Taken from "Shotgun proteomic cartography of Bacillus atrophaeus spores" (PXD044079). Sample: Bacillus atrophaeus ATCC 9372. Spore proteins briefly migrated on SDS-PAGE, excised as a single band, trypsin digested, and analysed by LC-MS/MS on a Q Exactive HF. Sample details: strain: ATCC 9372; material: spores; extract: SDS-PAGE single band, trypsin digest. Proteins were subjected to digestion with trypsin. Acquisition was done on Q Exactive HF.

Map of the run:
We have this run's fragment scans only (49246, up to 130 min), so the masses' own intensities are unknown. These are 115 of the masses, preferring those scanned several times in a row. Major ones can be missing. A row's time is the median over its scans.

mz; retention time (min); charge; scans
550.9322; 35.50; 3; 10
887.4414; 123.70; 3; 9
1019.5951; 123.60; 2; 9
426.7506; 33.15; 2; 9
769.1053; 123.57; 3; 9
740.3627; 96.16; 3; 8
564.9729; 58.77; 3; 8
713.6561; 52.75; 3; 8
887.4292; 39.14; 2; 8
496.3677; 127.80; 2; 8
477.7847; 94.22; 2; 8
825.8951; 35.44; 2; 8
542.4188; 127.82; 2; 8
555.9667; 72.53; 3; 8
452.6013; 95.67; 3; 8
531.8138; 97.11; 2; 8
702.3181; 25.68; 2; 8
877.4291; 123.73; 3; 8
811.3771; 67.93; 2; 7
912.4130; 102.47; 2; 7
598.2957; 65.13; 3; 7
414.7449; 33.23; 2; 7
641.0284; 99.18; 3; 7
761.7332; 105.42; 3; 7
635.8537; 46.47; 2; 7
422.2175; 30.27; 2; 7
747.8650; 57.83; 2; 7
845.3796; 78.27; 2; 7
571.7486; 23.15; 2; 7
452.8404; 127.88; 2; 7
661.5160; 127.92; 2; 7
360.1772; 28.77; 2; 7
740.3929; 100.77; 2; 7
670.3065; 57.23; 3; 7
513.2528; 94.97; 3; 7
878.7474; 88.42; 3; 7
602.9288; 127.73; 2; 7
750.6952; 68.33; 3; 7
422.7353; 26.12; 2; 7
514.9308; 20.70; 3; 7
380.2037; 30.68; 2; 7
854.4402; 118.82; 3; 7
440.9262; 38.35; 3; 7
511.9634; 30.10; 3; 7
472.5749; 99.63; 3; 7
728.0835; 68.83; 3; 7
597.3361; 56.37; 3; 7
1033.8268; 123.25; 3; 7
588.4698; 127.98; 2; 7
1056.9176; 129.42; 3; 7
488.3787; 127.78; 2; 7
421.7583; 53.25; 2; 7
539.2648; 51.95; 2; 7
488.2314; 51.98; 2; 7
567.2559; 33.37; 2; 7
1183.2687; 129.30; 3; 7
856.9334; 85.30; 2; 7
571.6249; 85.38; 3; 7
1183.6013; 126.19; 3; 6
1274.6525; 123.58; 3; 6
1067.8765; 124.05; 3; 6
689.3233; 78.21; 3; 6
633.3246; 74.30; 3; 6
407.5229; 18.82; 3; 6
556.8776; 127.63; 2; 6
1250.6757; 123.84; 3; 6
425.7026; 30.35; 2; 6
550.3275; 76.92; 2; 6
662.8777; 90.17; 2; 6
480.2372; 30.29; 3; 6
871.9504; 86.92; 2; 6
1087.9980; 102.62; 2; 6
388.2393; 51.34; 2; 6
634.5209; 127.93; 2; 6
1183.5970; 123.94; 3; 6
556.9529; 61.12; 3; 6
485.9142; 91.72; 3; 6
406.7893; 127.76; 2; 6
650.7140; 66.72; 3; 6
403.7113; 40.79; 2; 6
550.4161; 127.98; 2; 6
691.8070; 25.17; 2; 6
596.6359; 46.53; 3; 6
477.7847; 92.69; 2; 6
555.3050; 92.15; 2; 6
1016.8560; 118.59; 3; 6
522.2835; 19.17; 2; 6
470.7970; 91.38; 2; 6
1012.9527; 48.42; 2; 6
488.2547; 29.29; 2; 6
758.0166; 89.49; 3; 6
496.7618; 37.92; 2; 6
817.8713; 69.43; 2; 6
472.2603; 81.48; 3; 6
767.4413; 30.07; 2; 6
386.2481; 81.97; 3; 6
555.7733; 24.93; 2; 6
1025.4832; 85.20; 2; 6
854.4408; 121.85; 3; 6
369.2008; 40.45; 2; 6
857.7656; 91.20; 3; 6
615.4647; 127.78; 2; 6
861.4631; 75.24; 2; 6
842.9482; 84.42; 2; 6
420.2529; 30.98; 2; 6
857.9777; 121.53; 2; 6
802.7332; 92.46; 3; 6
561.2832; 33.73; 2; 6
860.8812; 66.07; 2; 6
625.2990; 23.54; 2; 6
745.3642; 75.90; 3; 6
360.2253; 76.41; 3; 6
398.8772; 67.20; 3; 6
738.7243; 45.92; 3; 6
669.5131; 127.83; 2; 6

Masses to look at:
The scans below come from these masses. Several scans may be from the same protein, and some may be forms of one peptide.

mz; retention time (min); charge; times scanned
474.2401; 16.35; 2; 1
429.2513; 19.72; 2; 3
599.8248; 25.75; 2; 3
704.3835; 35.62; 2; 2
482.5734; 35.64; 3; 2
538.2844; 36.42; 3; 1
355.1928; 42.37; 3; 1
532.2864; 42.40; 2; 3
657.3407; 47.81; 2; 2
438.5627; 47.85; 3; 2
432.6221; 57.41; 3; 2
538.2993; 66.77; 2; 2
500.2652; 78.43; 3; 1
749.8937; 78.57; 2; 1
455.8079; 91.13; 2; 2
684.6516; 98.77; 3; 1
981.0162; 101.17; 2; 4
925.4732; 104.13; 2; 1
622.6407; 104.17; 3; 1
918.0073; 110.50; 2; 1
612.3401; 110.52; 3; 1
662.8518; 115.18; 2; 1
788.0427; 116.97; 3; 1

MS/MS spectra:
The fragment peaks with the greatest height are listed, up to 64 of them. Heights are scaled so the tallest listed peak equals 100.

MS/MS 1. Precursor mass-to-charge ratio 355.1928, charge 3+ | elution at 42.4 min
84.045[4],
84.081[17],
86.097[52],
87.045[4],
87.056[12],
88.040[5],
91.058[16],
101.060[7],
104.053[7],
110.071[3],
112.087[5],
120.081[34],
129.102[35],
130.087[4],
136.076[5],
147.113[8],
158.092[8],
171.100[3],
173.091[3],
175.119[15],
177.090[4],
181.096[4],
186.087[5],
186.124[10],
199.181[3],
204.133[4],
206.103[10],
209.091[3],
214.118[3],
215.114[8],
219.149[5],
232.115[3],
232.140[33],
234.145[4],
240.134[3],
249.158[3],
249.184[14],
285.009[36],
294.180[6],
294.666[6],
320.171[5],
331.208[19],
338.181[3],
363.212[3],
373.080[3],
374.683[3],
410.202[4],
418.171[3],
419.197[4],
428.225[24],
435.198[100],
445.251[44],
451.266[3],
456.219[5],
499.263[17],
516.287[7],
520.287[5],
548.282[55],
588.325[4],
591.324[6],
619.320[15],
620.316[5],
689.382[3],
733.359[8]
Best hit: RYDLANVGR, 99%
Peak labels: 86.097 immonium L/I; 87.056 immonium N; 88.040 immonium D; 112.087 immonium R-NH3; 136.076 immonium Y; 158.092 y1-NH3; 175.119 y1; 186.087 internal AN; 186.124 internal NV-CO; 214.118 internal NV; 215.114 y2-NH3; 232.140 y2; 320.171 b2; 331.208 y3; 418.171 b3-NH3; 428.225 y4-NH3; 435.198 b3; 445.251 y4; 499.263 y5-NH3; 516.287 y5; 520.287 a4; 548.282 b4; 591.324 a5; 619.320 b5; 733.359 b6

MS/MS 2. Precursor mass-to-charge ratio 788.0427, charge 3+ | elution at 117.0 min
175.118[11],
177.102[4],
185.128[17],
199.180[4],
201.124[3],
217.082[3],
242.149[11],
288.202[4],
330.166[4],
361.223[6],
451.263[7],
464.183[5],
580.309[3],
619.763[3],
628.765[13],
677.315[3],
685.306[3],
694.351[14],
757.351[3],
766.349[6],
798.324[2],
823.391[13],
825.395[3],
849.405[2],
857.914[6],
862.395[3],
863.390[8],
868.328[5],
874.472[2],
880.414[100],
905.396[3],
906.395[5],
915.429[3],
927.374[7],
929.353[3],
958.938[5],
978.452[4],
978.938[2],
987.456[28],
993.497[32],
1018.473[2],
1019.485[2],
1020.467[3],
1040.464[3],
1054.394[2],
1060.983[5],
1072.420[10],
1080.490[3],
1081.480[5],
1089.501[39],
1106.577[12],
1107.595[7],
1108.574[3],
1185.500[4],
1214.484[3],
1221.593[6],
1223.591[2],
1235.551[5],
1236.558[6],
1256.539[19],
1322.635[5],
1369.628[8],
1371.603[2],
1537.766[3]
Best hit: ALGFGSDQEITDLIGENEYLR with a sodium ion in place of a proton (+21.982 Da); the site is not settled, 90%
Peak labels: 175.118 y1; 185.128 b2; 217.082 internal TD; 242.149 b3; 288.202 y2; 330.166 internal ITD; 451.263 y3; 580.309 y4; 677.315 y5-NH3; 694.351 y5; 823.391 y6; 862.395 y7-H2O; 863.390 y7-NH3; 880.414 y7; 915.429 y15++; 927.374 b9; 958.938 y16++; 978.452 y17-H2O++; 978.938 y17-NH3++; 987.456 y17++; 993.497 y8; 1040.464 b10; 1060.983 y18++; 1080.490 y19-H2O++; 1089.501 y19++; 1106.577 y9; 1221.593 y10; 1256.539 b12; 1369.628 b13

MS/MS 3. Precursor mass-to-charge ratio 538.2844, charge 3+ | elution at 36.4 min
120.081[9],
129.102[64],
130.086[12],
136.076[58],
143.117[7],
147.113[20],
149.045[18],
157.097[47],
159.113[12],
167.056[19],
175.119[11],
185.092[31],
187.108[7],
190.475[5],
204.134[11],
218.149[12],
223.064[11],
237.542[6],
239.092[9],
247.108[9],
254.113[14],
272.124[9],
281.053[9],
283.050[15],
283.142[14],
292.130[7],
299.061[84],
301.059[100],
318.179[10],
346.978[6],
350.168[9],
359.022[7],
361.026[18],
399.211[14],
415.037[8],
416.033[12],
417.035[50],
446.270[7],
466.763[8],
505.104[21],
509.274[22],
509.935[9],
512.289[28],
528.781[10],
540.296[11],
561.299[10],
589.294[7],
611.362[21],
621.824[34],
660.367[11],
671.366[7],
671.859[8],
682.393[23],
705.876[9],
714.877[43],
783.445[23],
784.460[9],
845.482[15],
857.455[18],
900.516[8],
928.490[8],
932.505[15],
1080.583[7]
Best hit: SPSVYFSGKVDKNGK, 99%
Peak labels: 120.081 immonium F; 129.102 y1-H2O; 130.086 y1-NH3; 136.076 immonium Y; 147.113 y1; 157.097 a2; 185.092 b2; 187.108 y2-NH3; 204.134 y2; 254.113 b3-H2O; 272.124 b3; 318.179 y3; 350.168 internal SVY; 446.270 y4; 466.763 y9++; 509.274 y14+++; 540.296 y10++; 561.299 y5; 621.824 y11++; 660.367 y6; 671.366 y12++; 705.876 y13-H2O++; 714.877 y13++; 845.482 y8; 932.505 y9
Looks chimeric with: AGYTAVISHR (2+), giving 175.119 y1; 292.130 b3; 399.211 y3; 611.362 y5; 783.445 y7

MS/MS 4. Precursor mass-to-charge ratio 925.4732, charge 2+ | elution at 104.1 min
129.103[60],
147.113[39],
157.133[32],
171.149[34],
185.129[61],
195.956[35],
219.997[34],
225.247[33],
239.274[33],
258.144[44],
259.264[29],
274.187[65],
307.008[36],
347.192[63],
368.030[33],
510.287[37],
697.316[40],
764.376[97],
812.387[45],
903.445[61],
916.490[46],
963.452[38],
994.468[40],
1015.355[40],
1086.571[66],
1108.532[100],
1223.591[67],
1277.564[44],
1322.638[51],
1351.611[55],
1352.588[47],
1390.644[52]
Best hit: LAETLVDPETGEILAEK with a sodium ion in place of a proton (+21.982 Da); the site is not settled, 90%
Peak labels: 129.103 y1-H2O; 147.113 y1; 157.133 a2; 185.129 b2; 258.144 y2-H2O; 347.192 y3; 510.287 b5-H2O; 764.376 b7; 1086.571 y10; 1223.591 y11; 1277.564 b12; 1322.638 y12; 1390.644 b13

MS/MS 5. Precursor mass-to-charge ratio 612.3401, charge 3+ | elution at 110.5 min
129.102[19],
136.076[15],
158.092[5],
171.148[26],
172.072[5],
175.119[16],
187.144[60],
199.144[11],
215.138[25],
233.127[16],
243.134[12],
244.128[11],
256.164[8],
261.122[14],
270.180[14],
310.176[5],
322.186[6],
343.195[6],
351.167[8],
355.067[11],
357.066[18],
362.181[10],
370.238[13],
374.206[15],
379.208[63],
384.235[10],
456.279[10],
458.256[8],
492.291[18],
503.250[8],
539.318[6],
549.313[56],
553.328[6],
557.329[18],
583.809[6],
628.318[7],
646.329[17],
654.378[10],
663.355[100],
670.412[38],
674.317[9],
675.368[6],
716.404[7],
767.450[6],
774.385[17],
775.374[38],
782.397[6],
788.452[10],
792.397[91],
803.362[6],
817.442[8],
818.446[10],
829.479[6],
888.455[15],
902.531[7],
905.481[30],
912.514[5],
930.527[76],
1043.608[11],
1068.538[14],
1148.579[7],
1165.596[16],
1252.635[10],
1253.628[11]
Best hit: TLDKVLPYLENGIGFR, 99%
Peak labels: 136.076 immonium Y; 158.092 y1-NH3; 172.072 internal NG; 175.119 y1; 187.144 a2; 215.138 b2; 233.127 internal PY-CO; 243.134 internal LE; 244.128 internal DK; 261.122 internal PY; 322.186 y2; 343.195 internal DKV; 362.181 y3-NH3; 374.206 internal LPY; 379.208 y3; 384.235 b7++; 456.279 internal LDKV; 458.256 b4; 492.291 y4; 503.250 internal PYLE; 539.318 b5-H2O; 549.313 y5; 557.329 b5; 646.329 y6-NH3; 663.355 y6; 670.412 b6; 674.317 internal PYLENG; 774.385 y7-H2O; 775.374 y7-NH3; 792.397 y7; 888.455 y8-NH3; 902.531 a8; 905.481 y8; 912.514 b8-H2O; 930.527 b8; 1043.608 b9; 1068.538 y9; 1148.579 y10-NH3; 1165.596 y10

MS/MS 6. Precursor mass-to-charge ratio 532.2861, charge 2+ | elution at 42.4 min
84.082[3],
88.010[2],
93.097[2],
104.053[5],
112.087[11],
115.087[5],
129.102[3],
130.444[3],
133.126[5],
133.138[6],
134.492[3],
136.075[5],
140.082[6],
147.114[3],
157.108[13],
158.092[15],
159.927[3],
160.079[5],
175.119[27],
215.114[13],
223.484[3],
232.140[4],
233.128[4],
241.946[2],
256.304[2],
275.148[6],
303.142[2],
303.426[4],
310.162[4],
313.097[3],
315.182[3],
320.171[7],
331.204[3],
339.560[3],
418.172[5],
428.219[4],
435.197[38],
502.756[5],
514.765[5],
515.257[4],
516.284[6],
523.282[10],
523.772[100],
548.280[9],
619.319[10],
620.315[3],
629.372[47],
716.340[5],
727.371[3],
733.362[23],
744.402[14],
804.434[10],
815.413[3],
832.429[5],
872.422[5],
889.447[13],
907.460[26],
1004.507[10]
Same neutral mass as scan 1, in a different charge state and at about the same time. The peaks in common include that scan's b3, b4, b5, b6, y1, y2, y3 and y5.
Best hit: RYDLANVGR, 99%
Peak labels: 112.087 immonium R-NH3; 136.075 immonium Y; 157.108 y1-H2O; 158.092 y1-NH3; 175.119 y1; 215.114 y2-NH3; 232.140 y2; 303.142 b2-NH3; 310.162 b5++; 320.171 b2; 331.204 y3; 418.172 b3-NH3; 428.219 y4-NH3; 435.197 b3; 516.284 y5; 523.282 prec-H2O++; 523.772 prec-NH3++; 548.280 b4; 619.319 b5; 629.372 y6; 716.340 b6-NH3; 727.371 y7-NH3; 733.362 b6; 744.402 y7; 804.434 a7; 832.429 b7; 872.422 b8-NH3; 889.447 b8; 907.460 y8

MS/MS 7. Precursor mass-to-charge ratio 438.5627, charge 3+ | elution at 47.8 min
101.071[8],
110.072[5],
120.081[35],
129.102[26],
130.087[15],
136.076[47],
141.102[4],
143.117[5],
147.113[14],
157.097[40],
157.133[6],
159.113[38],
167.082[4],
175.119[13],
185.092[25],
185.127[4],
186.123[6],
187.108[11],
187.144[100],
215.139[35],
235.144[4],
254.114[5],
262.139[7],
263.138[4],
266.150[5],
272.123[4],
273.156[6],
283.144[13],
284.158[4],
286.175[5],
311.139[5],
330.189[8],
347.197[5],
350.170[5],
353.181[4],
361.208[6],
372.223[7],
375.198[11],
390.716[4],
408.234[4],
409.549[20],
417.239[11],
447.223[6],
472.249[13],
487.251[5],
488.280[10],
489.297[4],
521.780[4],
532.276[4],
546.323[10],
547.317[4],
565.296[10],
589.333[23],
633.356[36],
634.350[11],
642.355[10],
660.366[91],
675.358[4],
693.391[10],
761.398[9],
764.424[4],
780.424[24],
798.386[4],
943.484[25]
Against scan 3, this peptide measures about 299.17 Da lighter. Shared peaks include that scan's b2, b3 and y1. Moved by the same mass, divided by the ion's charge: scan 3's y5 to 262.139 (y2 here), y6 to 361.208 (y3 here), y8 to 546.323 (y5 here), y10++ to 390.716 (y7++ here), y11++ to 472.249 (y8++ here).
Best hit: SPSVYFSGKVDK, 99%
Peak labels: 120.081 immonium F; 129.102 y1-H2O; 130.087 y1-NH3; 136.076 immonium Y; 147.113 y1; 157.097 a2; 167.082 b2-H2O; 185.092 b2; 254.114 b3-H2O; 262.139 y2; 266.150 internal PSV-H2O; 272.123 b3; 273.156 internal SGK; 284.158 internal PSV; 350.170 internal SVY; 353.181 b4-H2O; 361.208 y3; 372.223 internal SGKV; 390.716 y7++; 409.549 y11+++; 447.223 internal PSVY; 472.249 y8++; 489.297 y4; 521.780 y9++; 546.323 y5; 565.296 y10++; 633.356 y6; 780.424 y7; 943.484 y8
Looks chimeric with: TLATLAER (2+), giving 175.119 y1; 215.139 b2; 286.175 b3; 375.198 y3; 488.280 y4; 589.333 y5; 660.366 y6

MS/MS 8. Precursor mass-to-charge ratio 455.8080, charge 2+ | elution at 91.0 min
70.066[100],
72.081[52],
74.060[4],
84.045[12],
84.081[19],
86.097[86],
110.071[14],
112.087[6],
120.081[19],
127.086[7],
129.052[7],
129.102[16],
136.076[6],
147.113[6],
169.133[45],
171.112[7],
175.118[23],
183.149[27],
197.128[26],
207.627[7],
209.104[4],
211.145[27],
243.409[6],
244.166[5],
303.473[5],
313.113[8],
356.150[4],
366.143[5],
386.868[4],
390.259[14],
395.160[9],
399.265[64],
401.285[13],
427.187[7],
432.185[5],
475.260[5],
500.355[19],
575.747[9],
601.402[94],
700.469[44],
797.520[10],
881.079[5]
Best hit: LPVTVLLR, 99%
Peak labels: 70.066 immonium P; 72.081 immonium V; 74.060 immonium T; 86.097 immonium L/I; 112.087 immonium R-NH3; 169.133 internal PV-CO; 175.118 y1; 183.149 a2; 197.128 internal PV; 211.145 b2; 390.259 y7-H2O++; 399.265 y7++; 401.285 y3; 500.355 y4; 601.402 y5; 700.469 y6; 797.520 y7

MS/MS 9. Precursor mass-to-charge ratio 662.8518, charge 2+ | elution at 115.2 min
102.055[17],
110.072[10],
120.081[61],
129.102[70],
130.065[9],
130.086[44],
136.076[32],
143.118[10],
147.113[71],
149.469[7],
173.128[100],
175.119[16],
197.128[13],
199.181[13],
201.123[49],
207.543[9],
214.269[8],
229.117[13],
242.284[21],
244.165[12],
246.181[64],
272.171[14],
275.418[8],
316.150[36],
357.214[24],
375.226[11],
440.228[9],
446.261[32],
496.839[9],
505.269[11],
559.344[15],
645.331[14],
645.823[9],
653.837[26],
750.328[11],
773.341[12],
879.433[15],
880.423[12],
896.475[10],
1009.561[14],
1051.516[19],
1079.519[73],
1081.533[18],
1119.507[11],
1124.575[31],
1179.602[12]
Best hit: SLDLSRFFDPK, 15%; else SLLDSRFFDPK, 10%
Two adjacent residues could be the other way round.
Peak labels, taking the likeliest candidate: 120.081 immonium F; 129.102 y1-H2O; 130.086 y1-NH3; 147.113 y1; 173.128 a2; 201.123 b2; 229.117 internal LD; 244.165 y2; 316.150 b3; 440.228 y7-NH3++; 505.269 y8++; 653.837 prec-H2O++; 879.433 y7-NH3; 896.475 y7; 1009.561 y8; 1081.533 b9; 1124.575 y9

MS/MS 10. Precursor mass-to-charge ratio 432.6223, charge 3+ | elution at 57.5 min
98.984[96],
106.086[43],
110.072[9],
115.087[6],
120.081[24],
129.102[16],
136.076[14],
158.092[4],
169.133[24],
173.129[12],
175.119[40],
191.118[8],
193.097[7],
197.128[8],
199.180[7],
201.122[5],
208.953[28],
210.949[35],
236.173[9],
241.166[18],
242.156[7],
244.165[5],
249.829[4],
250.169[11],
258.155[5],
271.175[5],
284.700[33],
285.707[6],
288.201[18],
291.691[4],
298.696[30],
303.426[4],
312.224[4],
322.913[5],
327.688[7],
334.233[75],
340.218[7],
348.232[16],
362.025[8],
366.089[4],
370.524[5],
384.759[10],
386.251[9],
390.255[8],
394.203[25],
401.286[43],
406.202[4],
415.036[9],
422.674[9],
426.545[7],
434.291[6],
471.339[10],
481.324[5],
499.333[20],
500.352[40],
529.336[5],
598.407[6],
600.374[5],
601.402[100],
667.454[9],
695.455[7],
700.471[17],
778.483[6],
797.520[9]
Compared with scan 8, this peptide measures about 385.24 Da heavier. Shared peaks include scan 8's y1, y3, y4, y5, y6 and y7.
Best hit: TRKLPVTVLLR, 99%
Peak labels: 158.092 y1-NH3; 175.119 y1; 241.166 b4-H2O++; 250.169 b4++; 258.155 b2; 271.175 y2-NH3; 288.201 y2; 298.696 b5++; 348.232 b6++; 386.251 b3; 390.255 y7-H2O++; 401.286 y3; 471.339 a4; 481.324 b4-H2O; 499.333 b4; 500.352 y4; 601.402 y5; 695.455 b6; 700.471 y6; 778.483 b7-H2O; 797.520 y7

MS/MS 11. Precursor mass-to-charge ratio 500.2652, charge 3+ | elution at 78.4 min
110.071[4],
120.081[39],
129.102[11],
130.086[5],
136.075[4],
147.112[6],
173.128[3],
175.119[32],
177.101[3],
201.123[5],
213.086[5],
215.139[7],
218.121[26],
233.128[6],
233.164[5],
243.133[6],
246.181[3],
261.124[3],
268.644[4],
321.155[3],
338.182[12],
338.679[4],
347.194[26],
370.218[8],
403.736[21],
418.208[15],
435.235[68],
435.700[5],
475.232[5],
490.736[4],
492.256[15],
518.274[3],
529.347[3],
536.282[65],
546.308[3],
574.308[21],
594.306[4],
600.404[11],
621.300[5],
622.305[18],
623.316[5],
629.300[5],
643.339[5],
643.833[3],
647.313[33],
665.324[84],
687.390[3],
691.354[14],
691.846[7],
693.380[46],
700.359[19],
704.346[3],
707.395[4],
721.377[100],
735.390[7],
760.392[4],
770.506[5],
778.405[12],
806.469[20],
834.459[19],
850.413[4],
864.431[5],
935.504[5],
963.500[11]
Best hit: VNRFGFIETPYR, 99%
Peak labels: 120.081 immonium F; 136.075 immonium Y; 175.119 y1; 177.101 b3-NH3++; 215.139 internal IE-CO; 218.121 y3++; 233.128 internal PY-CO; 243.133 internal IE; 261.124 internal PY; 268.644 y4++; 321.155 y2-NH3; 338.182 y2; 370.218 b3; 418.208 y3-NH3; 435.235 y3; 518.274 y4-H2O; 536.282 y4; 574.308 b5; 643.339 y10++; 647.313 y5-H2O; 665.324 y5; 691.354 y11-H2O++; 691.846 y11-NH3++; 693.380 a6; 700.359 y11++; 704.346 b6-NH3; 721.377 b6; 760.392 y6-H2O; 778.405 y6; 806.469 a7; 834.459 b7; 935.504 a8; 963.500 b8

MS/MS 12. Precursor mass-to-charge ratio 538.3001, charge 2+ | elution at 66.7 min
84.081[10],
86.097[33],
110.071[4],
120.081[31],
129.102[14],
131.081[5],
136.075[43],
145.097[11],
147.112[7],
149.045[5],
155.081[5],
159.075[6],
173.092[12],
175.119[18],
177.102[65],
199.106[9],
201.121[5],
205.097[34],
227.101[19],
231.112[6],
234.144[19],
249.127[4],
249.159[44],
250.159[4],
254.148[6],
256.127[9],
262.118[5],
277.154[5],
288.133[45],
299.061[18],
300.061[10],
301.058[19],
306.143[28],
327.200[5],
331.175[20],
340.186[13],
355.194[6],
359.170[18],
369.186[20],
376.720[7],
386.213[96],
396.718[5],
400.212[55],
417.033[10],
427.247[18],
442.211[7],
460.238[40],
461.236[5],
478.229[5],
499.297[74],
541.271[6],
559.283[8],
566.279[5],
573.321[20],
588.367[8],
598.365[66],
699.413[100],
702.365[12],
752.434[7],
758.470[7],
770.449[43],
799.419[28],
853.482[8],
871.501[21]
Best hit: GFTATVIPNR, 99%
Peak labels: 86.097 immonium L/I; 120.081 immonium F; 145.097 internal TA-CO; 155.081 internal TA-H2O; 173.092 internal TA; 175.119 y1; 177.102 a2; 201.121 internal TV; 205.097 b2; 288.133 b3-H2O; 306.143 b3; 359.170 b4-H2O; 369.186 y3-NH3; 376.720 y7-H2O++; 386.213 y3; 427.247 y8-H2O++; 478.229 b5; 499.297 y4; 559.283 b6-H2O; 598.365 y5; 699.413 y6; 752.434 y7-H2O; 770.449 y7; 853.482 y8-H2O; 871.501 y8
Looks chimeric with: LYPELPESK (2+), giving 147.112 y1; 234.144 y2; 277.154 b2; 460.238 y4; 573.321 y5; 702.365 y6; 799.419 y7

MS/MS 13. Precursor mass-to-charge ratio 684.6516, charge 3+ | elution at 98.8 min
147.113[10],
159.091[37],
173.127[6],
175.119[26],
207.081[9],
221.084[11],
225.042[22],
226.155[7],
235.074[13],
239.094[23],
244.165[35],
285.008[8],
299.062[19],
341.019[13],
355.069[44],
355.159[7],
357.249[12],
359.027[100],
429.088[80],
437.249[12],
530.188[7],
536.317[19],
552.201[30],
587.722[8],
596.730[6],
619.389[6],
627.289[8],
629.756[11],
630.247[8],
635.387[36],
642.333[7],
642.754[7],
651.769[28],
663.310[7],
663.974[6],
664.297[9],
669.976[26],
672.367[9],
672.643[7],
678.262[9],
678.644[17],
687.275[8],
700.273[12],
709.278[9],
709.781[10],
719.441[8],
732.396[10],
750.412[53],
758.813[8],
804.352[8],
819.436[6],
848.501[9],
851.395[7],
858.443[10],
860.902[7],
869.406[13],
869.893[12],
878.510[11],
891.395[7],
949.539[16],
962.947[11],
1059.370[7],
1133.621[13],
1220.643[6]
Best hit: GAWLEYETDAKDVVYVR and a calcium ion in place of two protons (+37.947 Da), position not fixed by the fragments, 90%
Peak labels: 159.091 immonium W; 175.119 y1; 437.249 y3; 536.317 y4; 635.387 y5; 642.754 b11-H2O++; 651.769 b11++; 678.644 prec-H2O+++; 700.273 b12-H2O++; 709.278 b12++; 709.781 b12++ isotope; 732.396 y6-H2O; 750.412 y6; 758.813 b13++; 804.352 y13-NH3++; 869.406 y14++; 878.510 y7; 949.539 y8

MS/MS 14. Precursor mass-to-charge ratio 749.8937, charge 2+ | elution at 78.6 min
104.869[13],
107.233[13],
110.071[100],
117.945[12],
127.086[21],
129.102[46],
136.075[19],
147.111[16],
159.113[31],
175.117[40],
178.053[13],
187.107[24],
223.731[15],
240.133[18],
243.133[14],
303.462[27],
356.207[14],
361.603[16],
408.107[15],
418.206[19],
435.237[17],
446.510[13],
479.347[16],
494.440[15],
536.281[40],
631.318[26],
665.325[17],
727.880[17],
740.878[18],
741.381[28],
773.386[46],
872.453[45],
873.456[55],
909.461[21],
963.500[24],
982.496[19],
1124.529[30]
Same neutral mass as scan 11, in a different charge state and at about the same time. Shared peaks include scan 11's b8, y1, y3, y4 and y5.
Best hit: VNRFGFIETPYR, 90%
Peak labels: 136.075 immonium Y; 175.117 y1; 418.206 y3-NH3; 435.237 y3; 536.281 y4; 665.325 y5; 740.878 prec-H2O++; 741.381 prec-NH3++; 963.500 b8; 982.496 y8

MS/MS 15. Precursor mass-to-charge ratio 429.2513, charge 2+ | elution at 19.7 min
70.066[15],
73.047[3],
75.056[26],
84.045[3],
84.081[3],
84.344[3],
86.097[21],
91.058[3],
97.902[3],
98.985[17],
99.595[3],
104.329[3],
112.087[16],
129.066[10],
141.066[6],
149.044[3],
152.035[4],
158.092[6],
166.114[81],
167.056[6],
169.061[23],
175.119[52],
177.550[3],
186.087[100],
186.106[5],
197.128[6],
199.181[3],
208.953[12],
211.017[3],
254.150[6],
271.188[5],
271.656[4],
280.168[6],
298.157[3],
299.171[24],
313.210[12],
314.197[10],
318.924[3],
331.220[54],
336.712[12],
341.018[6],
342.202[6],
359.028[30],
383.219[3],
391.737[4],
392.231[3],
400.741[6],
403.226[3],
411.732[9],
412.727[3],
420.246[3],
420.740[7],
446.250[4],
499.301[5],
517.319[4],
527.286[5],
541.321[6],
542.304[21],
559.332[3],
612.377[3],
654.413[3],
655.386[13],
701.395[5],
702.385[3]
Best hit: GQILDRR, 99%
Peak labels: 84.045 immonium Q-NH3; 86.097 immonium L/I; 112.087 immonium R-NH3; 158.092 a2; 169.061 b2-NH3; 175.119 y1; 186.087 b2; 271.656 y4-NH3++; 280.168 y4++; 299.171 b3; 313.210 y2-H2O; 314.197 y2-NH3; 331.220 y2; 336.712 y5++; 342.202 b6++; 391.737 y6-H2O++; 392.231 y6-NH3++; 400.741 y6++; 420.246 prec-H2O++; 420.740 prec-NH3++; 446.250 y3; 527.286 b5; 541.321 y4-H2O; 542.304 y4-NH3; 559.332 y4; 654.413 y5-H2O; 655.386 y5-NH3

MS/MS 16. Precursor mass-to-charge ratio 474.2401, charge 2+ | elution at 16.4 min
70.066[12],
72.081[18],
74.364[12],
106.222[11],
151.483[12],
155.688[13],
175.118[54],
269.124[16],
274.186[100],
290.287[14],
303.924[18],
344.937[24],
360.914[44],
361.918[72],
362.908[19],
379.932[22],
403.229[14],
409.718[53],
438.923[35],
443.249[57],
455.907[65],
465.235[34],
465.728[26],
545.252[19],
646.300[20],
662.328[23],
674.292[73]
Best hit: ERAGMEVR, 99%
Peak labels: 72.081 immonium V; 175.118 y1; 269.124 b2-NH3; 274.186 y2; 403.229 y3; 409.718 y7++; 465.235 prec-H2O++; 465.728 prec-NH3++; 545.252 b5; 646.300 a6; 662.328 y6; 674.292 b6

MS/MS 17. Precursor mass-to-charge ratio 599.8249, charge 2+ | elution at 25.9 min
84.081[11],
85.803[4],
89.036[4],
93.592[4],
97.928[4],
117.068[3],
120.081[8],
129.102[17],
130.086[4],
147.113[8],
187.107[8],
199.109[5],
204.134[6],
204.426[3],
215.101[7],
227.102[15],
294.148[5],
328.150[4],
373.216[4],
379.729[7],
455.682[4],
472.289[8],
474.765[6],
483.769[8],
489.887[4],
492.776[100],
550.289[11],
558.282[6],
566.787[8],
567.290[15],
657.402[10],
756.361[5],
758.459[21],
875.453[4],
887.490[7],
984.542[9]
Best hit: VDPETGKVTPR, 99%
Peak labels: 84.081 immonium K-NH3; 187.107 a2; 199.109 internal TP; 215.101 b2; 227.102 internal PE; 294.148 b3-H2O; 328.150 internal PET; 373.216 y3; 379.729 y7++; 472.289 y4; 483.769 y9-H2O++; 492.776 y9++; 550.289 y10++; 657.402 y6; 758.459 y7; 887.490 y8; 984.542 y9

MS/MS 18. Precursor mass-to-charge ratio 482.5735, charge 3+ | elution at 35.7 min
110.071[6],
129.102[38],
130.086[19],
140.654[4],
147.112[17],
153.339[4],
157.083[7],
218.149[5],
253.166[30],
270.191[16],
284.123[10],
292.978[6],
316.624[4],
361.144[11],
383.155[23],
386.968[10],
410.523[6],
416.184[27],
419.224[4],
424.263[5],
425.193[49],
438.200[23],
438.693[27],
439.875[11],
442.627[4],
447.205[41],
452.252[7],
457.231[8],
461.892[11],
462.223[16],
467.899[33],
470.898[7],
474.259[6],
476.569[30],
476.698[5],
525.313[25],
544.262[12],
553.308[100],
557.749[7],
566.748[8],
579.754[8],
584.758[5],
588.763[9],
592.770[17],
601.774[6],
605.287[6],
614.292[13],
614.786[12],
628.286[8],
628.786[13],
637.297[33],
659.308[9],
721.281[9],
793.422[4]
Best hit: LRPGEPPTVENAK with a calcium ion in place of two protons (+37.947 Da); the site is not settled, 40%
Peak labels: 129.102 y1-H2O; 130.086 y1-NH3; 147.112 y1; 218.149 y2; 253.166 b2-NH3; 270.191 b2; 284.123 internal PGE; 424.263 b4; 438.200 y8-H2O++; 438.693 y8-NH3++; 447.205 y8++; 476.569 prec-H2O+++; 525.313 a5; 553.308 b5; 579.754 y11-H2O++; 588.763 y11++; 614.786 b11++

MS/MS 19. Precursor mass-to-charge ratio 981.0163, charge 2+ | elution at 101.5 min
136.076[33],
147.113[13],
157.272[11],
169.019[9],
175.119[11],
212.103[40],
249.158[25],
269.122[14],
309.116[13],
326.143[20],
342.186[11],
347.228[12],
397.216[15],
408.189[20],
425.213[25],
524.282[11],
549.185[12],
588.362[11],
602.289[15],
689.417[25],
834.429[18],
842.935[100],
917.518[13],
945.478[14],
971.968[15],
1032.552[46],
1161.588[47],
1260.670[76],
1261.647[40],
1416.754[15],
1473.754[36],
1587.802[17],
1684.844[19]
Best hit: LYPNGGVVEDEVTLQSIK, 99%
Peak labels: 136.076 immonium Y; 147.113 y1; 212.103 internal PN; 249.158 a2; 269.122 internal PNG; 326.143 internal PNGG; 347.228 y3; 425.213 internal PNGGV; 524.282 internal PNGGVV; 588.362 y5; 602.289 b6; 689.417 y6; 834.429 y16-NH3++; 842.935 y16++; 917.518 y8; 1032.552 y9; 1161.588 y10; 1260.670 y11; 1416.754 y13; 1473.754 y14; 1587.802 y15; 1684.844 y16

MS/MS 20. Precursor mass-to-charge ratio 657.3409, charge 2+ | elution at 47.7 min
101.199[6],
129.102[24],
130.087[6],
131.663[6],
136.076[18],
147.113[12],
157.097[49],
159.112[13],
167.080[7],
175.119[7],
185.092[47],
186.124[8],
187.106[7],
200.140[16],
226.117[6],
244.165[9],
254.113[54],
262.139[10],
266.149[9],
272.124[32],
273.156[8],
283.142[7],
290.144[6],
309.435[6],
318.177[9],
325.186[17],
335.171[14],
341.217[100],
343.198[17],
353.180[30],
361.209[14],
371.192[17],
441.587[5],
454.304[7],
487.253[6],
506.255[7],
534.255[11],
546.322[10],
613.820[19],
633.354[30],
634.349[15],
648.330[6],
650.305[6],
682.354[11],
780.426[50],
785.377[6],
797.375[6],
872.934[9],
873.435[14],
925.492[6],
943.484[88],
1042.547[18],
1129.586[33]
Same neutral mass as scan 7, at another charge and at about the same time. Recurring here: scan 7's b3, y1, y2, y3, y5, y6, y7 and y8.
Best hit: SPSVYFSGKVDK, 99%
Peak labels: 129.102 y1-H2O; 130.087 y1-NH3; 136.076 immonium Y; 147.113 y1; 157.097 a2; 159.112 internal SV-CO; 167.080 b2-H2O; 185.092 b2; 186.124 internal GK; 187.106 internal SV; 254.113 b3-H2O; 262.139 y2; 272.124 b3; 273.156 internal SGK; 343.198 y3-H2O; 353.180 b4-H2O; 361.209 y3; 371.192 b4; 534.255 b5; 546.322 y5; 613.820 y11++; 633.354 y6; 648.330 prec-H2O++; 780.426 y7; 943.484 y8; 1042.547 y9; 1129.586 y10

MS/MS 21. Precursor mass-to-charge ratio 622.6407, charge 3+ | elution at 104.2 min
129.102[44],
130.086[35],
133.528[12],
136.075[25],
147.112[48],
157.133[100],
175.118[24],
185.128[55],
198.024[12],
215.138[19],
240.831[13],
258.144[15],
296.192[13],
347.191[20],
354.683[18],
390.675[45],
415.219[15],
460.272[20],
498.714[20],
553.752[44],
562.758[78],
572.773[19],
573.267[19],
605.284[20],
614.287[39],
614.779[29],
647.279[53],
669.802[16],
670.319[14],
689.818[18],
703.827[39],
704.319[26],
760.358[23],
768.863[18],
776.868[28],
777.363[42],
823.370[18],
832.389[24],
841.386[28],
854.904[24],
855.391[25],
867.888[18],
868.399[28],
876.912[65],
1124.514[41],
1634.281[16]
Compared with scan 4, this peptide measures about 15.97 Da heavier. Shared peaks include scan 4's b2, y1 and y3.
Best hit: LAETLVDPETGEILAEK with a calcium ion in place of two protons (+37.947 Da) (unlocalised), 90%
Peak labels: 129.102 y1-H2O; 130.086 y1-NH3; 147.112 y1; 157.133 a2; 185.128 b2; 215.138 internal TL; 258.144 y2-H2O; 347.191 y3; 415.219 b4; 460.272 y4; 553.752 y10-H2O++; 562.758 y10++; 669.802 y12++; 776.868 y14++; 777.363 y14++ isotope; 832.389 y15-H2O++; 841.386 y15++; 867.888 y16-H2O++; 868.399 y16-NH3++; 876.912 y16++; 1124.514 y10

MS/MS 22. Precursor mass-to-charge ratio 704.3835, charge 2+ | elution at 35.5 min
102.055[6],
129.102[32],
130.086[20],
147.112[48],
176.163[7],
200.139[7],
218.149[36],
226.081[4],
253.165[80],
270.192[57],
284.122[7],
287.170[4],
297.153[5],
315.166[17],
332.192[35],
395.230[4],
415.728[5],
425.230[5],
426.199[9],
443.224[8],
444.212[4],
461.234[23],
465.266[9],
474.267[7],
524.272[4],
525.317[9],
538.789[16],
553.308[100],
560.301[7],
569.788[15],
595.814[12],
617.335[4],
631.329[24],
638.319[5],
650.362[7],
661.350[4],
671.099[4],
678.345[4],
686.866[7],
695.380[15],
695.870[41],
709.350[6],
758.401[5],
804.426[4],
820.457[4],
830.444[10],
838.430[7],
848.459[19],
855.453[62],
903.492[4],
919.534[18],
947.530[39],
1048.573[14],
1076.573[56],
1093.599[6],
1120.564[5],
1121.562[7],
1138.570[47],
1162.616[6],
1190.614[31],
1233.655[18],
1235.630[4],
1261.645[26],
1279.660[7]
Best hit: LRPGEPPTVENAK, 99%
Peak labels: 102.055 immonium E; 129.102 y1-H2O; 130.086 y1-NH3; 147.112 y1; 200.139 y2-H2O; 218.149 y2; 253.165 b2-NH3; 270.192 b2; 284.122 internal PGE; 315.166 y3-NH3; 332.192 y3; 395.230 internal PPTV; 415.728 b8-H2O++; 443.224 y4-H2O; 444.212 y4-NH3; 461.234 y4; 465.266 b9-H2O++; 474.267 b9++; 524.272 internal PPTVE; 525.317 a5; 538.789 b10++; 553.308 b5; 560.301 y5; 569.788 y11++; 595.814 b11++; 631.329 b12++; 650.362 b6; 661.350 y6; 695.380 prec-H2O++; 695.870 prec-NH3++; 758.401 y7; 830.444 b8-H2O; 838.430 y8-NH3; 848.459 b8; 855.453 y8; 919.534 a9; 947.530 b9; 1048.573 a10; 1076.573 b10; 1120.564 y11-H2O; 1138.570 y11; 1162.616 a11; 1190.614 b11; 1233.655 a12; 1261.645 b12

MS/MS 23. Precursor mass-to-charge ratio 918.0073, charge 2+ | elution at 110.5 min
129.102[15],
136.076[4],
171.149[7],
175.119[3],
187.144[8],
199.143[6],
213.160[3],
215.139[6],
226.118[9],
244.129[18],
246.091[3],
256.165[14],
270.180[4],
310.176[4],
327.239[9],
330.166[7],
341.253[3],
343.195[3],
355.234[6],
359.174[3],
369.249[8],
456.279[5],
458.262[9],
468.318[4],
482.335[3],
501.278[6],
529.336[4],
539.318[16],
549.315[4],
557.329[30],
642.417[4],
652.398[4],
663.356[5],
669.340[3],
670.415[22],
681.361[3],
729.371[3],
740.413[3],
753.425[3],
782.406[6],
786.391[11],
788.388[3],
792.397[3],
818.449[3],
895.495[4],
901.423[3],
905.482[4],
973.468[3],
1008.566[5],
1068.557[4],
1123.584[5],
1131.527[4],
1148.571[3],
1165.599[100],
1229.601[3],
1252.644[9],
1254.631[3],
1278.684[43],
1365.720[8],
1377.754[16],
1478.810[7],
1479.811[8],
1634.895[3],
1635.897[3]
Same neutral mass as scan 5, in a different charge state and at about the same time. Shared peaks include that scan's b6, y1, y5, y6, y7, y8, y9 and y10.
Best hit: TLDKVLPYLENGIGFR, 99%
Peak labels: 136.076 immonium Y; 175.119 y1; 187.144 a2; 213.160 internal VL; 215.139 b2; 244.129 internal DK; 330.166 b3; 341.253 internal KVL; 343.195 internal DKV; 456.279 internal LDKV; 458.262 b4; 529.336 a5; 539.318 b5-H2O; 549.315 y5; 557.329 b5; 642.417 a6; 652.398 b6-H2O; 663.356 y6; 670.415 b6; 753.425 y13++; 792.397 y7; 905.482 y8; 1068.557 y9; 1148.571 y10-NH3; 1165.599 y10; 1278.684 y11; 1377.754 y12
Looks chimeric with: VVGVLIEDLLTNKEYK (2+), giving 199.143 b2; 256.165 b3; 310.176 y2; 355.234 b4; 468.318 b5; 782.406 y6; 1008.566 y8; 1252.644 y10; 1365.720 y11; 1478.810 y12; 1634.895 y14

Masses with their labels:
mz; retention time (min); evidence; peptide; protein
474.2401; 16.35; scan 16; ERAGMEVR; rpoB
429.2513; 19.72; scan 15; GQILDRR; rpoB
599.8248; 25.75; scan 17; VDPETGKVTPR; rpoB
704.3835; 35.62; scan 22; LRPGEPPTVENAK; rpoB
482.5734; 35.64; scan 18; LRPGEPPTVENAK plus a calcium ion in place of two protons (+37.947 Da), site not determined (only a guess); rpoB, if the peptide is right
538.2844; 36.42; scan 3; SPSVYFSGKVDKNGK; rpoB
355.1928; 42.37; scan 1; RYDLANVGR; rpoB
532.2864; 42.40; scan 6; RYDLANVGR; rpoB
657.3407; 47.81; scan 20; SPSVYFSGKVDK; rpoB
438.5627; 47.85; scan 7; SPSVYFSGKVDK; rpoB
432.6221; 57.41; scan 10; TRKLPVTVLLR; rpoB
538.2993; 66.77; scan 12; GFTATVIPNR; rpoB
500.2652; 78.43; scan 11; VNRFGFIETPYR; rpoB
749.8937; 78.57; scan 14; VNRFGFIETPYR; rpoB
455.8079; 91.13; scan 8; LPVTVLLR; rpoB
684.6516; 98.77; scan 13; GAWLEYETDAKDVVYVR, carrying a calcium ion in place of two protons (+37.947 Da) at an undetermined site; rpoB
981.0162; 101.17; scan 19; LYPNGGVVEDEVTLQSIK; rpoB
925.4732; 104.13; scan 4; LAETLVDPETGEILAEK plus a sodium ion in place of a proton (+21.982 Da), site not determined; rpoB
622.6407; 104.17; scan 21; LAETLVDPETGEILAEK and a calcium ion in place of two protons (+37.947 Da), position not fixed by the fragments; rpoB
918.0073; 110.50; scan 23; TLDKVLPYLENGIGFR; rpoB
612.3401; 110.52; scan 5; TLDKVLPYLENGIGFR; rpoB
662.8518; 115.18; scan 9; SLDLSRFFDPK (only a guess); -
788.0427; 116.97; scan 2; ALGFGSDQEITDLIGENEYLR plus a sodium ion in place of a proton (+21.982 Da), site not determined; rpoB

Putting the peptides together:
- Scans 1, 2, 3, 4, 5, 6, 7, 8, 10, 11, 12, 13, 14, 15, 16, 17, 19, 20, 21, 22 and 23: 16 peptides of DNA-directed RNA polymerase subunit beta (rpoB, A0ABM5M3Q1). These scans cover residues 141-155, 157-183, 187-218, 240-252, 264-272, 290-329, 331-348, 497-504, 537-548 and 550-560 of its 1194 residues. Scan 18 may belong here too.